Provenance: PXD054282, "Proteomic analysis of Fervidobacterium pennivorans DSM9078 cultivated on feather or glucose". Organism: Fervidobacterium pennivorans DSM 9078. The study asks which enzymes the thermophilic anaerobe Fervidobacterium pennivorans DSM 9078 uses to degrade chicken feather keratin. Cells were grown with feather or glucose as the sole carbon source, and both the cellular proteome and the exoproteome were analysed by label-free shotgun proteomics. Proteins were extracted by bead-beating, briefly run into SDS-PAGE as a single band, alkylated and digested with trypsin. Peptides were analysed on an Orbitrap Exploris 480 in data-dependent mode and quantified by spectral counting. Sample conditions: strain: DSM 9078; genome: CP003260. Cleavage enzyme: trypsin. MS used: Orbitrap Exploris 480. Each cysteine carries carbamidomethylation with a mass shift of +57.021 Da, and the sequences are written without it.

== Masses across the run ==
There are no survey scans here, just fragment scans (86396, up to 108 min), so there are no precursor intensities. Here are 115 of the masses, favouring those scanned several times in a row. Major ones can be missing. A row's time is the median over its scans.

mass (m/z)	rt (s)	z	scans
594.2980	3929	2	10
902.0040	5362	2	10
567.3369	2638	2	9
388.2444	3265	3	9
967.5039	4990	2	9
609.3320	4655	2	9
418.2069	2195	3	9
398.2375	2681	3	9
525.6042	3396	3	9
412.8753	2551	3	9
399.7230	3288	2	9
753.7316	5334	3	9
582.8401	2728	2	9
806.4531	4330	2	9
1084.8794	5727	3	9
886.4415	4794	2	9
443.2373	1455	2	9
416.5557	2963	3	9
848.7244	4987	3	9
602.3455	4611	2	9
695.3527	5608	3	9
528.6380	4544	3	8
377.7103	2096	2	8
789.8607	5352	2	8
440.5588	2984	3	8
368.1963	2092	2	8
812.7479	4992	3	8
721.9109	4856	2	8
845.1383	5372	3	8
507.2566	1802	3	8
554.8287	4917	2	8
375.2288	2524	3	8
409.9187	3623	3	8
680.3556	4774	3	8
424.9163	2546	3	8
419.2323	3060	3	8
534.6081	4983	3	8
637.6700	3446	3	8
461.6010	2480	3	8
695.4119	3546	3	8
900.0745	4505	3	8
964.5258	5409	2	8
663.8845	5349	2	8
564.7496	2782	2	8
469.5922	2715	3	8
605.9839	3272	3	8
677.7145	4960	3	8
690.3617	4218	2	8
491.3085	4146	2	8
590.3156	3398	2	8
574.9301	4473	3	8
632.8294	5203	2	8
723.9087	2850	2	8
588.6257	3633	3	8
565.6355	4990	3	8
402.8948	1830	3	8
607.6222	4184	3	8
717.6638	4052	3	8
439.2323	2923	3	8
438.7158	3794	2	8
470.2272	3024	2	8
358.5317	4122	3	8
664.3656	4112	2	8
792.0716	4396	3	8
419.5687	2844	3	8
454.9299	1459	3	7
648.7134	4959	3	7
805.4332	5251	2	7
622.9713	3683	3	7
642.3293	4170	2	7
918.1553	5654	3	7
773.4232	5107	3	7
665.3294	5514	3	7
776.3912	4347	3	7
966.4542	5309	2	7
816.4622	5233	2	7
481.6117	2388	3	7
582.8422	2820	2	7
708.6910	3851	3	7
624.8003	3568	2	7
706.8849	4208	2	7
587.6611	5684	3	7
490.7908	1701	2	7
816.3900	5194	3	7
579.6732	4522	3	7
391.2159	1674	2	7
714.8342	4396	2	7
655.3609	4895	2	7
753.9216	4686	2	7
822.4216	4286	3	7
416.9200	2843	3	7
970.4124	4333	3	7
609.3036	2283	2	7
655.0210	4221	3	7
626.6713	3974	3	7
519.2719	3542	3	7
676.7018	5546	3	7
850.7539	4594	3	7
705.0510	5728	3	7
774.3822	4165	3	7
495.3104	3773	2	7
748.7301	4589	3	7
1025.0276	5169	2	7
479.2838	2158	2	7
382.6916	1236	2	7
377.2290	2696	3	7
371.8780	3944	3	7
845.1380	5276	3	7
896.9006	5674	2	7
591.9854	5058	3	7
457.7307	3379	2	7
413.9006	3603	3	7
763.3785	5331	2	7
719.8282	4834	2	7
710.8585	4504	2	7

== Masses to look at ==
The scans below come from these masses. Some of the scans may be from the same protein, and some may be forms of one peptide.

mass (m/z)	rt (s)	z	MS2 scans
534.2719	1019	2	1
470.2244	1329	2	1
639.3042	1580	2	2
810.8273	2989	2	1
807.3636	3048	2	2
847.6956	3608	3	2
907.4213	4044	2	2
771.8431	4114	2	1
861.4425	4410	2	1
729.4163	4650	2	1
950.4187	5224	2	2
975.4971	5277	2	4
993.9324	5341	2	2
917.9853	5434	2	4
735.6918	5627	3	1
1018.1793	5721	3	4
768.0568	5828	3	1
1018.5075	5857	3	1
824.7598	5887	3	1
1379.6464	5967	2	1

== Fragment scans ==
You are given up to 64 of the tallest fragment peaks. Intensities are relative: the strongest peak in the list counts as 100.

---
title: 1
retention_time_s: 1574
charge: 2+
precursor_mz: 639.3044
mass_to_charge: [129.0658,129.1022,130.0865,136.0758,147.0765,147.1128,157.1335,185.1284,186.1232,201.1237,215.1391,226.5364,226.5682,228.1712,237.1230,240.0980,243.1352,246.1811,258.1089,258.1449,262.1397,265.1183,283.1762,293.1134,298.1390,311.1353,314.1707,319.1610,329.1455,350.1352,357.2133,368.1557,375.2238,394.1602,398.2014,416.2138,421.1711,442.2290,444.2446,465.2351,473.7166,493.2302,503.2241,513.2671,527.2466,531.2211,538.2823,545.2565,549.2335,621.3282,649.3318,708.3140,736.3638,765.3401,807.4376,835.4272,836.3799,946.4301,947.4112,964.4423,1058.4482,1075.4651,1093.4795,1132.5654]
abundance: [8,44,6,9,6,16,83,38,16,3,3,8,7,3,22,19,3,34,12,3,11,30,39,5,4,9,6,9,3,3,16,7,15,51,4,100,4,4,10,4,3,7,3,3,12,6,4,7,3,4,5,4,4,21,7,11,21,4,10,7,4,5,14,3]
Candidate sequences:
  AIEQAGYEPGKD 0.99
Fragment matches:
129.0658 → int. AG
136.0758 → Imm-Y
157.1335 → a2
185.1284 → b2
186.1232 → int. GK
215.1391 → int. IE-CO
240.0980 → int. EQ-H2O
243.1352 → int. IE
258.1089 → int. EQ
262.1397 → y2
265.1183 → int. YE-CO
283.1762 → int. PGK
293.1134 → int. YE
311.1353 → int. EQA-H2O
314.1707 → b3
319.1610 → y3
329.1455 → int. EQA
350.1352 → int. GYE
398.2014 → y4-H2O
416.2138 → y4
421.1711 → int. AGYE
442.2290 → b4
473.7166 → y9-H2O^2+
513.2671 → b5
527.2466 → y5-H2O
545.2565 → y5
708.3140 → y6
765.3401 → y7
836.3799 → y8
946.4301 → y9-H2O
947.4112 → y9-NH3
964.4423 → y9
1075.4651 → y10-H2O
1093.4795 → y10

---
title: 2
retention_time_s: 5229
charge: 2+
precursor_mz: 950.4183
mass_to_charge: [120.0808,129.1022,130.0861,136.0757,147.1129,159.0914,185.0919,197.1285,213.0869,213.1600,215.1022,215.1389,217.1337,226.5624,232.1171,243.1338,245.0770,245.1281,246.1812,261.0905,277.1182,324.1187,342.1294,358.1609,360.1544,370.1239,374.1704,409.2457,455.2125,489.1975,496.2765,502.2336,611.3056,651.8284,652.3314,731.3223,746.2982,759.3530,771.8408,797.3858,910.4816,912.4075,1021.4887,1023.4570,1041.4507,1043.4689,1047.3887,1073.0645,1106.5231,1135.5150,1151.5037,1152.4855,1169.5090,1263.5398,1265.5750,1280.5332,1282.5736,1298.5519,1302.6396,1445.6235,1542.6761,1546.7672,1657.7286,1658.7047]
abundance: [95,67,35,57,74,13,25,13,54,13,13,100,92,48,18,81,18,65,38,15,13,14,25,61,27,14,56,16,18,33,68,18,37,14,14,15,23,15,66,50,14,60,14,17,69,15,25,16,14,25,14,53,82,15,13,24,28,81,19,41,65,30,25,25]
Candidate sequences:
  IEDPFEQEDWDSYVK 0.99
Fragment matches:
120.0808 → Imm-F
129.1022 → y1-H2O
130.0861 → y1-NH3
136.0757 → Imm-Y
147.1129 → y1
159.0914 → Imm-W
185.0919 → int. DP-CO
213.0869 → int. DP
215.1389 → a2
217.1337 → int. PF-CO
243.1338 → b2
245.0770 → int. ED
245.1281 → int. PF
246.1812 → y2
277.1182 → int. FE
324.1187 → int. EDP-H2O
342.1294 → int. EDP
358.1609 → b3
360.1544 → int. DPF
374.1704 → int. PFE
409.2457 → y3
455.2125 → b4
489.1975 → int. EDPF
496.2765 → y4
611.3056 → y5
731.3223 → b6
746.2982 → int. PFEQED
771.8408 → y12^2+
797.3858 → y6
912.4075 → y7
1041.4507 → y8
1151.5037 → y9-H2O
1152.4855 → y9-NH3
1169.5090 → y9
1280.5332 → y10-H2O
1298.5519 → y10
1445.6235 → y11
1542.6761 → y12

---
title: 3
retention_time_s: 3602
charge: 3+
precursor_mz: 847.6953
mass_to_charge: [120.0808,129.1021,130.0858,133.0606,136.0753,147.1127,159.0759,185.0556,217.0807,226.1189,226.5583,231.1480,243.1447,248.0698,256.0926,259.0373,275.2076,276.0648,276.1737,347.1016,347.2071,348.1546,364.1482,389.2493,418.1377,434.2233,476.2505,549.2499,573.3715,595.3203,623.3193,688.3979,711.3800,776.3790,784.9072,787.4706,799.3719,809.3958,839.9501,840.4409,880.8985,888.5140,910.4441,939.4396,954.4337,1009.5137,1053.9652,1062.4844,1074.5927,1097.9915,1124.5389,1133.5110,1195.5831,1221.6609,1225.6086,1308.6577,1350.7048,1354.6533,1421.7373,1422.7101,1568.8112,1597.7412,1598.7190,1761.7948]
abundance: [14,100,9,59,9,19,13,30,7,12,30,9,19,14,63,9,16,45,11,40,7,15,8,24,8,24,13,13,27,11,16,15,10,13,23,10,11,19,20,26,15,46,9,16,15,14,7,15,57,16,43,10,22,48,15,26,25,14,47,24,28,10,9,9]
Candidate sequences:
  DCAASEFYNEETGKYNIDGTEK 0.99
Fragment matches:
120.0808 → Imm-F
129.1021 → y1-H2O
130.0858 → y1-NH3
136.0753 → Imm-Y
147.1127 → y1
248.0698 → a2
276.0648 → b2
347.1016 → b3
364.1482 → int. SEF
418.1377 → b4
434.2233 → y4
549.2499 → y5
776.3790 → y7
799.3719 → y14^2+
880.8985 → y15^2+
939.4396 → y8
954.4337 → y16^2+
1053.9652 → y18-NH3^2+
1062.4844 → y18^2+
1097.9915 → y19^2+
1133.5110 → y20^2+
1225.6086 → y11
1354.6533 → y12
1597.7412 → y14

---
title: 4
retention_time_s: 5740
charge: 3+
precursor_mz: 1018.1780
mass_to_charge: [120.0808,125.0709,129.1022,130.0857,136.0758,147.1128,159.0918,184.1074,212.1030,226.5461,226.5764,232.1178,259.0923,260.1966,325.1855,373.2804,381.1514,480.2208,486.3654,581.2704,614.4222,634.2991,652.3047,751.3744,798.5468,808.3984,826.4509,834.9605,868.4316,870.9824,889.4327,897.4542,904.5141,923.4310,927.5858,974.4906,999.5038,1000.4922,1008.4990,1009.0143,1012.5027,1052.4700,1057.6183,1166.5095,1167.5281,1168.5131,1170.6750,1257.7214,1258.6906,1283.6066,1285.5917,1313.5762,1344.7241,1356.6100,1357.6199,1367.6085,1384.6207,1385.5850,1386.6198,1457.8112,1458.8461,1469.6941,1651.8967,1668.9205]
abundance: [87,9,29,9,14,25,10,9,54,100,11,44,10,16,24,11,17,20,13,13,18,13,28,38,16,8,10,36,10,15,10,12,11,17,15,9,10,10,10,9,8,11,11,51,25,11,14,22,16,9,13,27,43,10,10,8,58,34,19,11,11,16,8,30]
Candidate sequences:
  DAGHVTAVGDEGGFAPNLSSNEEAIQLLIK 0.99
Fragment matches:
120.0808 → Imm-F
129.1022 → y1-H2O
130.0857 → y1-NH3
147.1128 → y1
184.1074 → int. PN-CO
212.1030 → int. PN
259.0923 → int. EE
260.1966 → y2
325.1855 → int. PNL
373.2804 → y3
381.1514 → b4
480.2208 → b5
486.3654 → y4
581.2704 → b6
614.4222 → y5
634.2991 → b7-H2O
652.3047 → b7
751.3744 → b8
798.5468 → y7
808.3984 → b9
826.4509 → y15-NH3^2+
834.9605 → y15^2+
923.4310 → b10
927.5858 → y8
1012.5027 → p-NH3^3+
1052.4700 → b11
1166.5095 → b13
1170.6750 → y10
1257.7214 → y11
1313.5762 → b14
1344.7241 → y12
1384.6207 → b15
1457.8112 → y13
1651.8967 → y15-NH3
1668.9205 → y15

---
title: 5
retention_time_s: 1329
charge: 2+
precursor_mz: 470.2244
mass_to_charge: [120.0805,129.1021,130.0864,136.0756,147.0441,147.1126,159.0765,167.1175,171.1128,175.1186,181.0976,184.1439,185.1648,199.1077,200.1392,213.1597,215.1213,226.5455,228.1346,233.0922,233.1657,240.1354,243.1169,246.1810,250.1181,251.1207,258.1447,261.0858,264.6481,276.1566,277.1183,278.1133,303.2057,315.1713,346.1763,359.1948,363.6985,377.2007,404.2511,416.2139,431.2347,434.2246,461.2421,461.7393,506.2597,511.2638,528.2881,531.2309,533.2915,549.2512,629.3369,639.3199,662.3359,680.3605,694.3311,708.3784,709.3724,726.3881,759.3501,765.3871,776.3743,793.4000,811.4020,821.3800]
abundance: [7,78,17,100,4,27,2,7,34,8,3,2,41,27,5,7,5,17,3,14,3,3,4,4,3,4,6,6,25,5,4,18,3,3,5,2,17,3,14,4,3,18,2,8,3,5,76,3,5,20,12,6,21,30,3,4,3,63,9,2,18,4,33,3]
Against scan 3, this peptide measures about 1601.63 Da lighter. Recurring here: scan 3's y1, y4, y5 and y7.
Candidate sequences:
  YNIDGTEK 0.99
Fragment matches:
129.1021 → y1-H2O
130.0864 → y1-NH3
136.0756 → Imm-Y
147.1126 → y1
250.1181 → a2
258.1447 → y2-H2O
261.0858 → b2-NH3
276.1566 → y2
278.1133 → b2
359.1948 → y3-H2O
377.2007 → y3
416.2139 → y4-H2O
434.2246 → y4
549.2512 → y5
662.3359 → y6
759.3501 → y7-NH3
776.3743 → y7

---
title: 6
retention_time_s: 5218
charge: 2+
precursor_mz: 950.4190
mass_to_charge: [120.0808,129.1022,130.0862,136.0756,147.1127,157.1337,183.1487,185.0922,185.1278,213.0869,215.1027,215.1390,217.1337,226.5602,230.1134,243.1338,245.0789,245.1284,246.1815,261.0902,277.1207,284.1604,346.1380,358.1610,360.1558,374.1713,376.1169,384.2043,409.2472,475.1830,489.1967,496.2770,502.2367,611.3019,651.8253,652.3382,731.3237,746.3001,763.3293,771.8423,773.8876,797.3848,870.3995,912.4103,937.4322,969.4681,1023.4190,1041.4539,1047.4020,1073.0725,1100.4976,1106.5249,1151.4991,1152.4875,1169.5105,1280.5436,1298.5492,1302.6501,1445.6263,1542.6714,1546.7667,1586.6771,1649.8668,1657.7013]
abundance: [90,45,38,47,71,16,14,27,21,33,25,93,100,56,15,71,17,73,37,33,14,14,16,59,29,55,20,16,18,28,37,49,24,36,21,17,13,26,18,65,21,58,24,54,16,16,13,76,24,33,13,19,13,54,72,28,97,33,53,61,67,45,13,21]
The same precursor as scan 2 and at about the same time. The peaks in common include that scan's y6, y7, y8, y9, y10, y11, y12 and y12^2+.
Candidate sequences:
  IEDPFEQEDWDSYVK 0.99
Fragment matches:
120.0808 → Imm-F
129.1022 → y1-H2O
130.0862 → y1-NH3
136.0756 → Imm-Y
147.1127 → y1
185.0922 → int. DP-CO
213.0869 → int. DP
215.1390 → a2
217.1337 → int. PF-CO
243.1338 → b2
245.0789 → int. ED
245.1284 → int. PF
246.1815 → y2
277.1207 → int. FE
358.1610 → b3
360.1558 → int. DPF
374.1713 → int. PFE
409.2472 → y3
489.1967 → int. EDPF
496.2770 → y4
611.3019 → y5
731.3237 → b6
746.3001 → int. PFEQED
763.3293 → y12-NH3^2+
771.8423 → y12^2+
797.3848 → y6
912.4103 → y7
1041.4539 → y8
1151.4991 → y9-H2O
1152.4875 → y9-NH3
1169.5105 → y9
1280.5436 → y10-H2O
1298.5492 → y10
1445.6263 → y11
1542.6714 → y12
1657.7013 → y13

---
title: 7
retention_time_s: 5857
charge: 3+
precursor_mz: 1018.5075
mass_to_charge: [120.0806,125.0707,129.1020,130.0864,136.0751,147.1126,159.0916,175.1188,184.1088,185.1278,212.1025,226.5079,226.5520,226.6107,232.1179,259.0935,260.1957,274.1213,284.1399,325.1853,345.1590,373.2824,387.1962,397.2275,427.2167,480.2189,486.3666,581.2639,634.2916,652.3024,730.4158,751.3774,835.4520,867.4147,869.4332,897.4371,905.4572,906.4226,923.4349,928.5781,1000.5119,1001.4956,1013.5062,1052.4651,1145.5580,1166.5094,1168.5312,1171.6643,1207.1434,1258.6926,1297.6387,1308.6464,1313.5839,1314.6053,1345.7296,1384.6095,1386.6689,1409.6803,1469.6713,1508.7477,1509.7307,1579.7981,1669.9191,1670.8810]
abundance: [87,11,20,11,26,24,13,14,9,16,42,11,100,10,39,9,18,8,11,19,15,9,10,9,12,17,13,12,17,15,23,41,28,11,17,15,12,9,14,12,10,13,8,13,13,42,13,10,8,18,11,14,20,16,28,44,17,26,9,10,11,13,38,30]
Compared with scan 4, the neutral mass is about 0.99 Da heavier. Shared peaks include scan 4's b11, b13, b14, b15, y1, y2, y3 and y4. Shifted by that mass: that scan's y8 to 928.5781, y10 to 1171.6643, y11 to 1258.6926, y12 to 1345.7296, y15 to 1669.9191.
Candidate sequences:
  DAGHVTAVGDEGGFAPNLSSNEEAIQ[Deamidated]LLIK 0.90
Fragment matches:
120.0806 → Imm-F
129.1020 → y1-H2O
130.0864 → y1-NH3
147.1126 → y1
184.1088 → int. PN-CO
185.1278 → int. AI
212.1025 → int. PN
259.0935 → int. EE
260.1957 → y2
325.1853 → int. PNL
373.2824 → y3
480.2189 → b5
486.3666 → y4
581.2639 → b6
634.2916 → b7-H2O
652.3024 → b7
751.3774 → b8
835.4520 → y15^2+
923.4349 → b10
928.5781 → y8
1052.4651 → b11
1166.5094 → b13
1171.6643 → y10
1258.6926 → y11
1313.5839 → b14
1345.7296 → y12
1384.6095 → b15
1669.9191 → y15

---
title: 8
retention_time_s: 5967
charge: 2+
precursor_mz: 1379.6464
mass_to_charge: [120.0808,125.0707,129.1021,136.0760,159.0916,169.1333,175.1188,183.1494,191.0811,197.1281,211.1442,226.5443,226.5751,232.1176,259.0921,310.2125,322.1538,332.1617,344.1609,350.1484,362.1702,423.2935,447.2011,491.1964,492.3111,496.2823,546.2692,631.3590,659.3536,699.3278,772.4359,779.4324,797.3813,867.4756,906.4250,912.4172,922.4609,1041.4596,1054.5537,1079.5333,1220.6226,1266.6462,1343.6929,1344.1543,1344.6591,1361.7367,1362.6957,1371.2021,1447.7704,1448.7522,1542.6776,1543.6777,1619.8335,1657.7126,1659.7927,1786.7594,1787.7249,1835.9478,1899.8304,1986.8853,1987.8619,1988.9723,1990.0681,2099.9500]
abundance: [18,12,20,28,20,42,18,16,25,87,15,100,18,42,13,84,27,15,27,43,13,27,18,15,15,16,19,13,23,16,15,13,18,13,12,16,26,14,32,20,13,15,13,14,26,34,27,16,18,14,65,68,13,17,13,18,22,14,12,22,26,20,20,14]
Relative to scan 6, the neutral mass is about 858.45 Da heavier. The peaks in common include scan 6's y4, y6, y7, y8, y12 and y13.
Candidate sequences:
  YWPVIISIEDPFEQEDWDSYVK 0.99
Fragment matches:
120.0808 → Imm-F
129.1021 → y1-H2O
136.0760 → Imm-Y
159.0916 → Imm-W
310.2125 → int. PVI
322.1538 → a2
350.1484 → b2
447.2011 → b3
496.2823 → y4
546.2692 → b4
631.3590 → a5
659.3536 → b5
772.4359 → b6
797.3813 → y6
912.4172 → y7
1041.4596 → y8
1542.6776 → y12
1543.6777 → y12 isotope
1657.7126 → y13
1786.7594 → y14
1899.8304 → y15
1986.8853 → y16
2099.9500 → y17

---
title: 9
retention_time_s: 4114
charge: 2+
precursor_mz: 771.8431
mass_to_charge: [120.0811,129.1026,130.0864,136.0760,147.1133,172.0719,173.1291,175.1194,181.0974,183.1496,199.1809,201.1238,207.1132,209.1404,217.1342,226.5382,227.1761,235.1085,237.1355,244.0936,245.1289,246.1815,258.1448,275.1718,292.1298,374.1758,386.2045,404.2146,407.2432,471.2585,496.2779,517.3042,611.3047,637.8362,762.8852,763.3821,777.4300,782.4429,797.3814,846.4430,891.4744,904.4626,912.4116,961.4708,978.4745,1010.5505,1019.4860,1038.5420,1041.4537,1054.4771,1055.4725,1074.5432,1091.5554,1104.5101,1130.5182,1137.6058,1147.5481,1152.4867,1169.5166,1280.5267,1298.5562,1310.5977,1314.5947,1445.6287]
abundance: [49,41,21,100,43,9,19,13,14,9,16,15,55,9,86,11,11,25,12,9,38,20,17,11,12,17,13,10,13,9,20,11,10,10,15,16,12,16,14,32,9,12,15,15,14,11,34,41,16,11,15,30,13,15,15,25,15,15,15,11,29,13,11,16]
Against scan 2, the neutral mass is about 357.15 Da lighter. The peaks in common include scan 2's y4, y5, y6, y7, y8, y9, y10 and y11. Shifted by that mass: scan 2's b6 to 374.1758 (b3 here).
Candidate sequences:
  PFEQEDWDSYVK 0.99
Fragment matches:
120.0811 → Imm-F
129.1026 → y1-H2O
130.0864 → y1-NH3
136.0760 → Imm-Y
147.1133 → y1
217.1342 → a2
245.1289 → b2
246.1815 → y2
374.1758 → b3
496.2779 → y4
611.3047 → y5
797.3814 → y6
912.4116 → y7
1041.4537 → y8
1152.4867 → y9-NH3
1169.5166 → y9
1298.5562 → y10
1445.6287 → y11

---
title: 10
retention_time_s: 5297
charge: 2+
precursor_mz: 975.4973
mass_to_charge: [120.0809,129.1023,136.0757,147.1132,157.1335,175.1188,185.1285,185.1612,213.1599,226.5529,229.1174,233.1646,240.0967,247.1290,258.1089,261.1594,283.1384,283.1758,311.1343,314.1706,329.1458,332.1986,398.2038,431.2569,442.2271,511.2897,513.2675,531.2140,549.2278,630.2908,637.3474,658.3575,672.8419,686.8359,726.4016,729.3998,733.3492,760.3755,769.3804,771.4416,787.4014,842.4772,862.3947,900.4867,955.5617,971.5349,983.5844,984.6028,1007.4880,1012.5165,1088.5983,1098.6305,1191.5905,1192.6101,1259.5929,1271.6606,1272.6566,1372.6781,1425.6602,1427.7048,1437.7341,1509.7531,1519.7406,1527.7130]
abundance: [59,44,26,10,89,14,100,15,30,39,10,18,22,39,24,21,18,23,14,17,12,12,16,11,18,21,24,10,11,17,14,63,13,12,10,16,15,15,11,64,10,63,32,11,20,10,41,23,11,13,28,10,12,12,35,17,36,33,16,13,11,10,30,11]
Compared with scan 1, this peptide measures about 672.39 Da heavier. Recurring here: that scan's b2, b3, b4 and b5. Moved by the same mass: scan 1's y4 to 1088.5983 (y10 here), y7 to 1437.7341 (y13 here).
Candidate sequences:
  AIEQAGYEPGKDIFIALD 0.99
Fragment matches:
120.0809 → Imm-F
136.0757 → Imm-Y
157.1335 → a2
185.1285 → b2
229.1174 → y2-H2O
233.1646 → int. IF-CO
240.0967 → int. EQ-H2O
247.1290 → y2
258.1089 → int. EQ
261.1594 → int. IF
283.1758 → int. PGK
311.1343 → int. EQA-H2O
314.1706 → b3
329.1458 → int. EQA
332.1986 → int. FIA
398.2038 → int. PGKD
442.2271 → b4
511.2897 → int. PGKDI
513.2675 → b5
630.2908 → b12^2+
658.3575 → int. PGKDIF
686.8359 → b13^2+
733.3492 → b7
760.3755 → b14^2+
862.3947 → b8
1088.5983 → y10
1259.5929 → b12
1372.6781 → b13
1437.7341 → y13
1519.7406 → b14

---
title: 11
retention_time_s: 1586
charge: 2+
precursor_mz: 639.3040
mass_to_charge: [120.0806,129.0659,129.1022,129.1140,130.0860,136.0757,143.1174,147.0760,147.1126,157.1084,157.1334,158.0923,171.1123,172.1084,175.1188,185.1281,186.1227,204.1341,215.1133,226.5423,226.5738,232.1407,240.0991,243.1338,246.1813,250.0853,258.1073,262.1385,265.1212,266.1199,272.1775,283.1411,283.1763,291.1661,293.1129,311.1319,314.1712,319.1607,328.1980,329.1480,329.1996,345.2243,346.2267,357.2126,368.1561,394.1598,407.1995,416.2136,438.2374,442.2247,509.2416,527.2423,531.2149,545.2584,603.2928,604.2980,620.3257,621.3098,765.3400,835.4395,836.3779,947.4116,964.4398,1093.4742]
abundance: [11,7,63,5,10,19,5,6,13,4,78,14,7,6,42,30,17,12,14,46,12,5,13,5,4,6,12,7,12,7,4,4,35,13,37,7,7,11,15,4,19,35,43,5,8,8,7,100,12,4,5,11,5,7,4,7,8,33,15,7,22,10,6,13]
Same precursor as scan 1 and at about the same time. Shared peaks include scan 1's y2, y3, y4, y5, y7, y8, y9 and y10.
Candidate sequences:
  AIEQAGYEPGKD 0.99
Fragment matches:
136.0757 → Imm-Y
157.1334 → a2
185.1281 → b2
262.1385 → y2
283.1763 → int. PGK
311.1319 → int. EQA-H2O
314.1712 → b3
319.1607 → y3
329.1480 → int. EQA
416.2136 → y4
442.2247 → b4
527.2423 → y5-H2O
545.2584 → y5
765.3400 → y7
836.3779 → y8
947.4116 → y9-NH3
964.4398 → y9
1093.4742 → y10

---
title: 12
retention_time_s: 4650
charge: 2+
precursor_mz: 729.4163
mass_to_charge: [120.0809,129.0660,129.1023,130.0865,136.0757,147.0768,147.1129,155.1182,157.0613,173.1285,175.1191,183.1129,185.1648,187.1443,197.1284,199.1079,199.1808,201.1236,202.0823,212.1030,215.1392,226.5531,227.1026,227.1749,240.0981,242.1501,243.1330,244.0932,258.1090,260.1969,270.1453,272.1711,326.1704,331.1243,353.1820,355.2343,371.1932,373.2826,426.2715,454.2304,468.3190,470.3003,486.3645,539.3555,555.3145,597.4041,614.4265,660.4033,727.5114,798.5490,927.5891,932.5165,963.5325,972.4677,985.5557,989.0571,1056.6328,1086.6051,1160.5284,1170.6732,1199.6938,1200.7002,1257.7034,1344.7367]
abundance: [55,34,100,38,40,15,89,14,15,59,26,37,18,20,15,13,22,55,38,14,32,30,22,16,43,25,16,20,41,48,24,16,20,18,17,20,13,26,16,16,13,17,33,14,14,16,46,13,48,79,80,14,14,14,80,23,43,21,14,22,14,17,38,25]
Relative to scan 4, this peptide measures about 1594.69 Da lighter. Shared peaks include scan 4's y3, y4, y5, y7, y8, y10, y11 and y12.
Candidate sequences:
  LSSNEEAIQLLIK 0.99
Fragment matches:
129.1023 → y1-H2O
130.0865 → y1-NH3
147.1129 → y1
173.1285 → a2
183.1129 → b2-H2O
199.1808 → int. LL-CO
201.1236 → b2
202.0823 → int. SN
227.1749 → int. LL
242.1501 → int. IQ
244.0932 → int. NE
260.1969 → y2
270.1453 → b3-H2O
331.1243 → int. SNE
355.2343 → int. IQL
373.2826 → y3
426.2715 → int. AIQL
468.3190 → int. IQLL
486.3645 → y4
597.4041 → y5-NH3
614.4265 → y5
727.5114 → y6
798.5490 → y7
927.5891 → y8
972.4677 → b9
1056.6328 → y9
1170.6732 → y10
1257.7034 → y11
1344.7367 → y12

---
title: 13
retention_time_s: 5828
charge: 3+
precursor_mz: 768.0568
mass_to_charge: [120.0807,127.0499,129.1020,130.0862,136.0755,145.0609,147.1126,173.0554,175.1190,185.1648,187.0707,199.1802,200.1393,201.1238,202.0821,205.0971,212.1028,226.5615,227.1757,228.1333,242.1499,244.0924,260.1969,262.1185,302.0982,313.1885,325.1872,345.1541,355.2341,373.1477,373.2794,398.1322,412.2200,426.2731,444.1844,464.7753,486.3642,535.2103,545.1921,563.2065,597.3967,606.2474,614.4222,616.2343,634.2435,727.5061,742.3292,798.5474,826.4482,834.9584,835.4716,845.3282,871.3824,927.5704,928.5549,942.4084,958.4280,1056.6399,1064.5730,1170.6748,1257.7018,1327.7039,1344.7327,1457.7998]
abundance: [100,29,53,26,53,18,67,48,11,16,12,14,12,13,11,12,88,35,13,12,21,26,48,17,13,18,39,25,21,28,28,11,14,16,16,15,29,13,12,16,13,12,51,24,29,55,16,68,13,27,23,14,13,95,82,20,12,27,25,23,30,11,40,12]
Relative to scan 4, the neutral mass is about 750.36 Da lighter. Shared peaks include scan 4's y4, y5, y7, y10, y11, y12, y13 and y15^2+. Shifted by that mass: scan 4's b11 to 302.0982 (b3 here), b14 to 563.2065 (b6 here), b15 to 634.2435 (b7 here).
Candidate sequences:
  GDEGGFAPNLSSNEEAIQLLIK 0.99
Fragment matches:
120.0807 → Imm-F
129.1020 → y1-H2O
130.0862 → y1-NH3
145.0609 → a2
147.1126 → y1
173.0554 → b2
187.0707 → int. EG
199.1802 → int. LL-CO
200.1393 → int. NL-CO
201.1238 → int. LS
202.0821 → int. SN
205.0971 → int. GF
212.1028 → int. PN
227.1757 → int. LL
228.1333 → int. NL
242.1499 → int. IQ
244.0924 → int. NE
260.1969 → y2
262.1185 → int. GGF
302.0982 → b3
313.1885 → int. AIQ
325.1872 → int. PNL
355.2341 → int. IQL
373.2794 → y3
398.1322 → b5-H2O
412.2200 → int. PNLS
426.2731 → int. AIQL
486.3642 → y4
535.2103 → a6
545.1921 → b6-H2O
563.2065 → b6
597.3967 → y5-NH3
606.2474 → a7
614.4222 → y5
616.2343 → b7-H2O
634.2435 → b7
727.5061 → y6
798.5474 → y7
826.4482 → y15-NH3^2+
834.9584 → y15^2+
845.3282 → b9
958.4280 → b10
1056.6399 → y9
1170.6748 → y10
1257.7018 → y11
1327.7039 → y12-NH3
1344.7327 → y12
1457.7998 → y13

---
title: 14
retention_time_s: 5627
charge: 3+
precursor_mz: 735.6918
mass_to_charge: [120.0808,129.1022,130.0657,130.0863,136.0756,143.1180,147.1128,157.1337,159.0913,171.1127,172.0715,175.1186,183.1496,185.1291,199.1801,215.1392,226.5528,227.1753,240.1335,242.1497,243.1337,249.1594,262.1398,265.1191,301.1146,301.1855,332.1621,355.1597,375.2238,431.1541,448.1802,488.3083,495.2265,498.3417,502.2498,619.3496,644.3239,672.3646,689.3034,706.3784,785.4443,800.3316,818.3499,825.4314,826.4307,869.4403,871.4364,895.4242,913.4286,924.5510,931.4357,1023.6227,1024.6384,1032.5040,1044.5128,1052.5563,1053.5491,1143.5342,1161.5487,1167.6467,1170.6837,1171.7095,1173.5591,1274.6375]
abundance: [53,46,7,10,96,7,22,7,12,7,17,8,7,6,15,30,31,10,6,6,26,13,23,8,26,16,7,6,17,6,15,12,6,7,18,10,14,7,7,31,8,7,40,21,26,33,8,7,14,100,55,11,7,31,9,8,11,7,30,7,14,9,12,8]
Candidate sequences:
  GTEKTGDELIEYYSMLIDK 0.99
Fragment matches:
129.1022 → y1-H2O
130.0863 → y1-NH3
136.0756 → Imm-Y
147.1128 → y1
199.1801 → int. LI-CO
215.1392 → int. EL-CO
227.1753 → int. LI
243.1337 → int. EL
262.1398 → y2
332.1621 → int. SML
375.2238 → y3
488.3083 → y4
495.2265 → int. YSML
619.3496 → y5
689.3034 → b7
706.3784 → y6
800.3316 → b8-H2O
818.3499 → b8
869.4403 → y7
895.4242 → y15^2+
913.4286 → b9-H2O
931.4357 → b9
1032.5040 → y8
1044.5128 → b10
1143.5342 → y9-H2O
1161.5487 → y9
1173.5591 → b11
1274.6375 → y10

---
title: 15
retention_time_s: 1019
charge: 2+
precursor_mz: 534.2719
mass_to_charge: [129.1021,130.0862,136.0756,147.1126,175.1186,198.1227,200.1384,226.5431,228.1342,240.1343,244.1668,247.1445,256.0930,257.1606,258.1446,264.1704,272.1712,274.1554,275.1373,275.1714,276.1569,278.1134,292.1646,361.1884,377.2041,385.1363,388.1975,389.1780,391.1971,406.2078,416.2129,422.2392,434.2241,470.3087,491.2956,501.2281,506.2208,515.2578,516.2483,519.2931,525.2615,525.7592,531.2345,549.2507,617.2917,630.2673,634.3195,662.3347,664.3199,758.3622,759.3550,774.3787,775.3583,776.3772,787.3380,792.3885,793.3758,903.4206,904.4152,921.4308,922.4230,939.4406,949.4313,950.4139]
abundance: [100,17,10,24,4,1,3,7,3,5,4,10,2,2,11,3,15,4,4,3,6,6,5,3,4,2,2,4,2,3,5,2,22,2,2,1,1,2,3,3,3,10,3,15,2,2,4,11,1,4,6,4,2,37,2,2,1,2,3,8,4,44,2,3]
Relative to scan 5, this peptide measures about 128.09 Da heavier. Recurring here: that scan's y1, y2, y3, y4, y5, y6 and y7. Moved by the same mass: that scan's b2 to 406.2078 (b3 here).
Candidate sequences:
  KYNIDGTEK 0.99
Fragment matches:
129.1021 → y1-H2O
130.0862 → y1-NH3
136.0756 → Imm-Y
147.1126 → y1
200.1384 → int. NI-CO
228.1342 → int. NI
258.1446 → y2-H2O
264.1704 → a2
274.1554 → b2-H2O
275.1373 → b2-NH3
276.1569 → y2
278.1134 → int. YN
292.1646 → b2
377.2041 → y3
388.1975 → b3-H2O
389.1780 → b3-NH3
391.1971 → int. YNI
406.2078 → b3
416.2129 → y4-H2O
434.2241 → y4
491.2956 → a4
506.2208 → int. YNID
519.2931 → b4
525.2615 → p-H2O^2+
525.7592 → p-NH3^2+
549.2507 → y5
617.2917 → b5-NH3
634.3195 → b5
662.3347 → y6
758.3622 → y7-H2O
759.3550 → y7-NH3
774.3787 → b7-H2O
775.3583 → b7-NH3
776.3772 → y7
792.3885 → b7
903.4206 → b8-H2O
921.4308 → b8
922.4230 → y8-NH3
939.4406 → y8

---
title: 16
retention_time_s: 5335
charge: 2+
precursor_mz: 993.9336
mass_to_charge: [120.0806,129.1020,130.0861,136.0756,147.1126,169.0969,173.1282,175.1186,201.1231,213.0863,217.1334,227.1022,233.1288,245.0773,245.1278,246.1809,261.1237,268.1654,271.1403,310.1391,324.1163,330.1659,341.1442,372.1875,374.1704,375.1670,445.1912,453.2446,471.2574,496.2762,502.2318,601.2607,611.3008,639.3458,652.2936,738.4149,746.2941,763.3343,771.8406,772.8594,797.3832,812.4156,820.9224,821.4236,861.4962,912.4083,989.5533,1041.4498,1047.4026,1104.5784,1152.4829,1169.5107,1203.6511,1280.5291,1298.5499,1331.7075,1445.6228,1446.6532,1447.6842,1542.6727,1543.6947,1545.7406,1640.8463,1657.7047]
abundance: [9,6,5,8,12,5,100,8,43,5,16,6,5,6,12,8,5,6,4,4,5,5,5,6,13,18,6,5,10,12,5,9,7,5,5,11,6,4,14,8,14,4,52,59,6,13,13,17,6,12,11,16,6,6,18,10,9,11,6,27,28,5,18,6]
Relative to scan 6, this peptide measures about 87.03 Da heavier. The peaks in common include that scan's y7, y8, y9, y10, y11, y12, y12^2+ and y13. Shifted by that mass: that scan's b2 to 330.1659 (b3 here), b3 to 445.1912 (b4 here).
Candidate sequences:
  SIEDPFEQEDWDSYVK 0.99
Fragment matches:
120.0806 → Imm-F
129.1020 → y1-H2O
130.0861 → y1-NH3
136.0756 → Imm-Y
147.1126 → y1
173.1282 → a2
201.1231 → b2
213.0863 → int. DP
217.1334 → int. PF-CO
245.0773 → int. ED
245.1278 → int. PF
246.1809 → y2
330.1659 → b3
374.1704 → int. PFE
445.1912 → b4
496.2762 → y4
502.2318 → int. PFEQ
611.3008 → y5
746.2941 → int. PFEQED
763.3343 → y12-NH3^2+
771.8406 → y12^2+
797.3832 → y6
912.4083 → y7
1041.4498 → y8
1152.4829 → y9-NH3
1169.5107 → y9
1298.5499 → y10
1445.6228 → y11
1542.6727 → y12
1657.7047 → y13

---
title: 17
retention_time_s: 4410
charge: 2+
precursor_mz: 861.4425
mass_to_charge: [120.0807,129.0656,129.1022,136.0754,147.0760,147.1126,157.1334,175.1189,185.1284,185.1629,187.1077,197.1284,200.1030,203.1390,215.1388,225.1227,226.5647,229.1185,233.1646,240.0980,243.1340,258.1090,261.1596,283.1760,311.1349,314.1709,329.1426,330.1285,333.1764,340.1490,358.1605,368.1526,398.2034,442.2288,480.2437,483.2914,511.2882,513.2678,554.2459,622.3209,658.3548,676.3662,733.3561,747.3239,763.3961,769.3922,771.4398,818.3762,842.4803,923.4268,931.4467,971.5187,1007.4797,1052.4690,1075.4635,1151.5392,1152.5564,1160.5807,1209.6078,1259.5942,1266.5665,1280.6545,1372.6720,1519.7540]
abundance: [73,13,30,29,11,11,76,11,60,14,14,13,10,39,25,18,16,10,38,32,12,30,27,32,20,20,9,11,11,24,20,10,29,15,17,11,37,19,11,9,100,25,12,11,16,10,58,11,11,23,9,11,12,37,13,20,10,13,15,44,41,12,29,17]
Compared with scan 10, this peptide measures about 228.11 Da lighter. Recurring here: that scan's b2, b3, b4, b5, b7, b12, b13 and b14. Shifted by that mass: that scan's y13 to 1209.6078 (y11 here).
Candidate sequences:
  AIEQAGYEPGKDIFIA 0.99
Fragment matches:
120.0807 → Imm-F
136.0754 → Imm-Y
157.1334 → a2
185.1284 → b2
203.1390 → y2
283.1760 → int. PGK
314.1709 → b3
398.2034 → int. PGKD
442.2288 → b4
511.2882 → int. PGKDI
513.2678 → b5
658.3548 → int. PGKDIF
733.3561 → b7
769.3922 → y14^2+
842.4803 → y8-H2O
971.5187 → y9-H2O
1209.6078 → y11
1259.5942 → b12
1280.6545 → y12
1372.6720 → b13
1519.7540 → b14

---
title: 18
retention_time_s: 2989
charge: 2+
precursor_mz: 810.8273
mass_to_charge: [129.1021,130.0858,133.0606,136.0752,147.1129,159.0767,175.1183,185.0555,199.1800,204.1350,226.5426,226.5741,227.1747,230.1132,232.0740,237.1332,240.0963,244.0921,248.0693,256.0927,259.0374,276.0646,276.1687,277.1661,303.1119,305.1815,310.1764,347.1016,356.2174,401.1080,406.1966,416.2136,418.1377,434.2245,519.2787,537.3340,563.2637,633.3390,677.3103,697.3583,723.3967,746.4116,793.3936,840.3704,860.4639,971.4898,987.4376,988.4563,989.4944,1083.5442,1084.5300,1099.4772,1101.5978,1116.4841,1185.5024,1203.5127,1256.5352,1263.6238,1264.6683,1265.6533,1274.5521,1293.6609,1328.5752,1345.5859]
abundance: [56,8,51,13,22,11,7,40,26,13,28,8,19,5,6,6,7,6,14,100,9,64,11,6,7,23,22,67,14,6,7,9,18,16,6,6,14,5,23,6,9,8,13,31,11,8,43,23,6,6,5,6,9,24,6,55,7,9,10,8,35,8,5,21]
Against scan 3, this peptide measures about 920.42 Da lighter. Recurring here: that scan's b2, b3, b4 and y1. Shifted by that mass: that scan's y11 to 305.1815 (y3 here), y12 to 434.2245 (y4 here), y14 to 677.3103 (y6 here).
Candidate sequences:
  DCAASEFYNEETGK 0.99
Fragment matches:
129.1021 → y1-H2O
130.0858 → y1-NH3
136.0752 → Imm-Y
147.1129 → y1
159.0767 → int. AS
204.1350 → y2
230.1132 → int. AAS
232.0740 → int. CA
244.0921 → int. NE
248.0693 → a2
276.0646 → b2
303.1119 → int. CAA
305.1815 → y3
347.1016 → b3
416.2136 → y4-H2O
418.1377 → b4
434.2245 → y4
563.2637 → y5
677.3103 → y6
840.3704 → y7
987.4376 → y8
1116.4841 → y9
1185.5024 → y10-H2O
1203.5127 → y10
1256.5352 → y11-H2O
1274.5521 → y11
1328.5752 → y12-NH3
1345.5859 → y12

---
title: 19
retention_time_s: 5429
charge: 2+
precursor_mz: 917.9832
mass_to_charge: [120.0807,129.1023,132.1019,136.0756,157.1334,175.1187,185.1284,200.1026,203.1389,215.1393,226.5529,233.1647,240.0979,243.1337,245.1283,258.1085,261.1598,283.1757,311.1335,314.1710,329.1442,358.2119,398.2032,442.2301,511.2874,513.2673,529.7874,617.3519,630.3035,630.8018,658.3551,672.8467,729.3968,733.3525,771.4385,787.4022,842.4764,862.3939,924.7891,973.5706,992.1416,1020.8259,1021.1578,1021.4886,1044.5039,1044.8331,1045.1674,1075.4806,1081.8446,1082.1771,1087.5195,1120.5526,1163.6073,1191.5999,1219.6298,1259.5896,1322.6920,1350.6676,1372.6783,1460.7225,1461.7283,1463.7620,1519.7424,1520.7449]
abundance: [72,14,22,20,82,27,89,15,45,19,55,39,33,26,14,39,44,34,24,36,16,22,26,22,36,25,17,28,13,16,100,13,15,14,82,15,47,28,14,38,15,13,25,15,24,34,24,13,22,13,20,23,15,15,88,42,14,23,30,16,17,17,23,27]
Against scan 17, this peptide measures about 113.08 Da heavier. Shared peaks include scan 17's b2, b3, b4, b5, b7, b12, b13 and b14. Moved by the same mass: scan 17's y11 to 1322.6920 (y12 here).
Candidate sequences:
  AIEQAGYEPGKDIFIAL 0.99
Fragment matches:
120.0807 → Imm-F
132.1019 → y1
136.0756 → Imm-Y
157.1334 → a2
185.1284 → b2
203.1389 → y2
283.1757 → int. PGK
311.1335 → int. EQA-H2O
314.1710 → b3
329.1442 → int. EQA
398.2032 → int. PGKD
442.2301 → b4
511.2874 → int. PGKDI
513.2673 → b5
630.3035 → b12^2+
630.8018 → b12^2+ isotope
658.3551 → int. PGKDIF
733.3525 → b7
862.3939 → b8
973.5706 → y9
1259.5896 → b12
1322.6920 → y12
1372.6783 → b13
1519.7424 → b14
1520.7449 → b14 isotope

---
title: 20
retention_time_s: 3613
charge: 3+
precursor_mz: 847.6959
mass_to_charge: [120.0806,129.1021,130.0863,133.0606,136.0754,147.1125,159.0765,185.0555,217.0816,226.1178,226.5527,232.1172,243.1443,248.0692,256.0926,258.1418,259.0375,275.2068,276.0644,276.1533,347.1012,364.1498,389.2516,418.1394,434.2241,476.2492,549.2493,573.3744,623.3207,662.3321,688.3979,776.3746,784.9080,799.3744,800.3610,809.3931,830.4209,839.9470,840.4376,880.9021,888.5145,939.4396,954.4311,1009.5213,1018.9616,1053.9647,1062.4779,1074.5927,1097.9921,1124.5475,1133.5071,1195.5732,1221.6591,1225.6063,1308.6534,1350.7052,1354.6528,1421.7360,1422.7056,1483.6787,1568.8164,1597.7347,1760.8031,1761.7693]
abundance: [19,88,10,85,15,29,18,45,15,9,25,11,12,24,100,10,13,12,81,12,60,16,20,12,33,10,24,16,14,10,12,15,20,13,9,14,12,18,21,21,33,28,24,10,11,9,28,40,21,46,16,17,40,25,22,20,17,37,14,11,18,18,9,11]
The same precursor as scan 3 and at about the same time. The peaks in common include that scan's y12, y14, y14^2+, y15^2+, y16^2+, y18^2+, y19^2+ and y20^2+.
Candidate sequences:
  DCAASEFYNEETGKYNIDGTEK 0.99
Fragment matches:
120.0806 → Imm-F
129.1021 → y1-H2O
130.0863 → y1-NH3
136.0754 → Imm-Y
147.1125 → y1
159.0765 → int. AS
217.0816 → int. SE
248.0692 → a2
258.1418 → y2-H2O
276.0644 → b2
276.1533 → y2
347.1012 → b3
364.1498 → int. SEF
418.1394 → b4
434.2241 → y4
549.2493 → y5
662.3321 → y6
776.3746 → y7
799.3744 → y14^2+
880.9021 → y15^2+
939.4396 → y8
954.4311 → y16^2+
1018.9616 → y17^2+
1053.9647 → y18-NH3^2+
1062.4779 → y18^2+
1097.9921 → y19^2+
1124.5475 → y10
1133.5071 → y20^2+
1225.6063 → y11
1354.6528 → y12
1483.6787 → y13
1597.7347 → y14
1760.8031 → y15

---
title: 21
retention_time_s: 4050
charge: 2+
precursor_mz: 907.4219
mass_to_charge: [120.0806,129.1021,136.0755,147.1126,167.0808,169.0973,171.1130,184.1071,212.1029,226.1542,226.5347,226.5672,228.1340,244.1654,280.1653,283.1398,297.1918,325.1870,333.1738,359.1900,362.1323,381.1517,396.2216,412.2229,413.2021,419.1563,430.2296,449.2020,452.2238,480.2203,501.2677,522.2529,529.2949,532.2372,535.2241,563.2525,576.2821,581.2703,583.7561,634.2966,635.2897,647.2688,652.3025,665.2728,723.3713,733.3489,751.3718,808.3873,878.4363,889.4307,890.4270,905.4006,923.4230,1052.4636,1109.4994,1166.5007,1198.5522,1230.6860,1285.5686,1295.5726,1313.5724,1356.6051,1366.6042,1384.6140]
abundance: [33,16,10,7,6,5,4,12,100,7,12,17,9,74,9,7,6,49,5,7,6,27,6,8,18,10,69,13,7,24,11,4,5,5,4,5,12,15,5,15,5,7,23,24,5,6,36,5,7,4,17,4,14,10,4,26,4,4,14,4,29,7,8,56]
Against scan 4, this peptide measures about 1238.68 Da lighter. Shared peaks include that scan's b7, b8, b9, b10, b11, b13, b14 and b15. Shifted by that mass: scan 4's y15 to 430.2296 (y4 here).
Candidate sequences:
  DAGHVTAVGDEGGFAPNLS 0.99
Fragment matches:
120.0806 → Imm-F
169.0973 → int. AP
171.1130 → int. AV
184.1071 → int. PN-CO
212.1029 → int. PN
228.1340 → int. NL
283.1398 → int. APN
325.1870 → int. PNL
333.1738 → y3
381.1517 → b4
396.2216 → int. APNL
412.2229 → y4-H2O
413.2021 → y4-NH3
430.2296 → y4
452.2238 → a5
480.2203 → b5
501.2677 → y5
563.2525 → b6-H2O
581.2703 → b6
583.7561 → b13^2+
634.2966 → b7-H2O
652.3025 → b7
751.3718 → b8
808.3873 → b9
905.4006 → b10-H2O
923.4230 → b10
1052.4636 → b11
1109.4994 → b12
1166.5007 → b13
1295.5726 → b14-H2O
1313.5724 → b14
1366.6042 → b15-H2O
1384.6140 → b15

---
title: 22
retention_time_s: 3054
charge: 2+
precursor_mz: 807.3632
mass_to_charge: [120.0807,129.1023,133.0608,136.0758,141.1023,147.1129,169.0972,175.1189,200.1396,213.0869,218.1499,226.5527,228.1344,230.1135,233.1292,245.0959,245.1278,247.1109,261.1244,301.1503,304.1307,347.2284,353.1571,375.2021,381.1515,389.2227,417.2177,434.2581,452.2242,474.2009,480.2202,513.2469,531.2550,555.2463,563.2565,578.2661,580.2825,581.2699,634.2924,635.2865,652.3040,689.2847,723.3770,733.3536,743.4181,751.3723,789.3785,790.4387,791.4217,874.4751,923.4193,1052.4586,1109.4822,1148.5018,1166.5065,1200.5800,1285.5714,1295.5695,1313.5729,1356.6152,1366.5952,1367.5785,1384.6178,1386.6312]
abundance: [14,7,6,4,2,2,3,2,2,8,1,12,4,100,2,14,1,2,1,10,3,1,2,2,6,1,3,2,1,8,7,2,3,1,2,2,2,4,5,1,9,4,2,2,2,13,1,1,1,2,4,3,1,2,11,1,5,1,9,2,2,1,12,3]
Compared with scan 21, the neutral mass is about 200.12 Da lighter. The peaks in common include that scan's b7, b8, b10, b11, b12, b13, b14 and b15. Shifted by that mass: that scan's y3 to 133.0608 (y1 here), y4 to 230.1135 (y2 here), y5 to 301.1503 (y3 here).
Candidate sequences:
  DAGHVTAVGDEGGFAPN 0.99
Fragment matches:
120.0807 → Imm-F
133.0608 → y1
141.1023 → int. AP-CO
169.0972 → int. AP
213.0869 → y2-NH3
228.1344 → int. AVG
230.1135 → y2
301.1503 → y3
353.1571 → a4
381.1515 → b4
452.2242 → a5
480.2202 → b5
555.2463 → b12^2+
563.2565 → b6-H2O
581.2699 → b6
634.2924 → b7-H2O
652.3040 → b7
723.3770 → a8
751.3723 → b8
923.4193 → b10
1052.4586 → b11
1109.4822 → b12
1148.5018 → b13-H2O
1166.5065 → b13
1285.5714 → a14
1295.5695 → b14-H2O
1313.5729 → b14
1356.6152 → a15
1366.5952 → b15-H2O
1384.6178 → b15

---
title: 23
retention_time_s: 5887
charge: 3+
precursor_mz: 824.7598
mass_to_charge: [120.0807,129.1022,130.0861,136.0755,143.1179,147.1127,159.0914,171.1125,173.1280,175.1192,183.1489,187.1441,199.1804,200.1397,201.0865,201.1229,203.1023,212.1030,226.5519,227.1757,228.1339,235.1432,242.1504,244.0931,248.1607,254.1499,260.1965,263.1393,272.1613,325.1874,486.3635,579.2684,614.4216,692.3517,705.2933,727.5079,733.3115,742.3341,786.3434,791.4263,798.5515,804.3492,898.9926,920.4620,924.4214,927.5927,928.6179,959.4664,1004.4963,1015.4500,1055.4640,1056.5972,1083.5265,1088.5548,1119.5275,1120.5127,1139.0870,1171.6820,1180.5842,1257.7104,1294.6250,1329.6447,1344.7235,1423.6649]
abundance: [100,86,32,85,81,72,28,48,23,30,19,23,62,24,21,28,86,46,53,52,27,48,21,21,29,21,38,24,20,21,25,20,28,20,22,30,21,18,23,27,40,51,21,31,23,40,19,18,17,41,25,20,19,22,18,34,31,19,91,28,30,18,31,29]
Against scan 13, this peptide measures about 170.11 Da heavier. The peaks in common include scan 13's y1, y2, y4, y5, y6, y7, y11 and y12. Moved by the same mass: that scan's b6 to 733.3115 (b8 here), b7 to 804.3492 (b9 here), b9 to 1015.4500 (b11 here).
Candidate sequences:
  AVGDEGGFAPNLSSNEEAIQLLIK 0.99
Fragment matches:
120.0807 → Imm-F
129.1022 → y1-H2O
130.0861 → y1-NH3
143.1179 → a2
147.1127 → y1
171.1125 → b2
187.1441 → y3^2+
200.1397 → a3
228.1339 → b3
244.0931 → int. EGG
260.1965 → y2
325.1874 → int. PNL
486.3635 → y4
614.4216 → y5
727.5079 → y6
733.3115 → b8
786.3434 → b9-H2O
798.5515 → y7
804.3492 → b9
927.5927 → y8
1015.4500 → b11
1257.7104 → y11
1344.7235 → y12

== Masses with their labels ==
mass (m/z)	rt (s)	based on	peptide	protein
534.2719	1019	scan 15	KYNIDGTEK	eno
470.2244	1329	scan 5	YNIDGTEK	eno
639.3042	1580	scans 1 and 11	AIEQAGYEPGKD	eno
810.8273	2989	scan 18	DCAASEFYNEETGK	eno
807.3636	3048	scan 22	DAGHVTAVGDEGGFAPN	eno
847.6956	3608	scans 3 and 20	DCAASEFYNEETGKYNIDGTEK	eno
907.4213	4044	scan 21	DAGHVTAVGDEGGFAPNLS	eno
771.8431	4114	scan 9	PFEQEDWDSYVK	eno
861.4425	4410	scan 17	AIEQAGYEPGKDIFIA	eno
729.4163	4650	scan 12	LSSNEEAIQLLIK	eno
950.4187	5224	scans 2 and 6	IEDPFEQEDWDSYVK	eno
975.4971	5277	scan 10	AIEQAGYEPGKDIFIALD	eno
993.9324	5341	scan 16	SIEDPFEQEDWDSYVK	eno
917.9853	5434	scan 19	AIEQAGYEPGKDIFIAL	eno
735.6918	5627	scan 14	GTEKTGDELIEYYSMLIDK	eno
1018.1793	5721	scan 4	DAGHVTAVGDEGGFAPNLSSNEEAIQLLIK	eno
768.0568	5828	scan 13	GDEGGFAPNLSSNEEAIQLLIK	eno
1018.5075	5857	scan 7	DAGHVTAVGDEGGFAPNLSSNEEAIQ[Deamidated]LLIK	eno
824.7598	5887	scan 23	AVGDEGGFAPNLSSNEEAIQLLIK	eno
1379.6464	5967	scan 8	YWPVIISIEDPFEQEDWDSYVK	eno

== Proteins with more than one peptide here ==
- Scans 1, 2, 3, 4, 5, 6, 7, 8, 9, 10, 11, 12, 13, 14, 15, 16, 17, 18, 19, 20, 21, 22 and 23: 19 peptides of Enolase (eno, H9UEN1). These scans cover residues 196-301 of its 431 residues.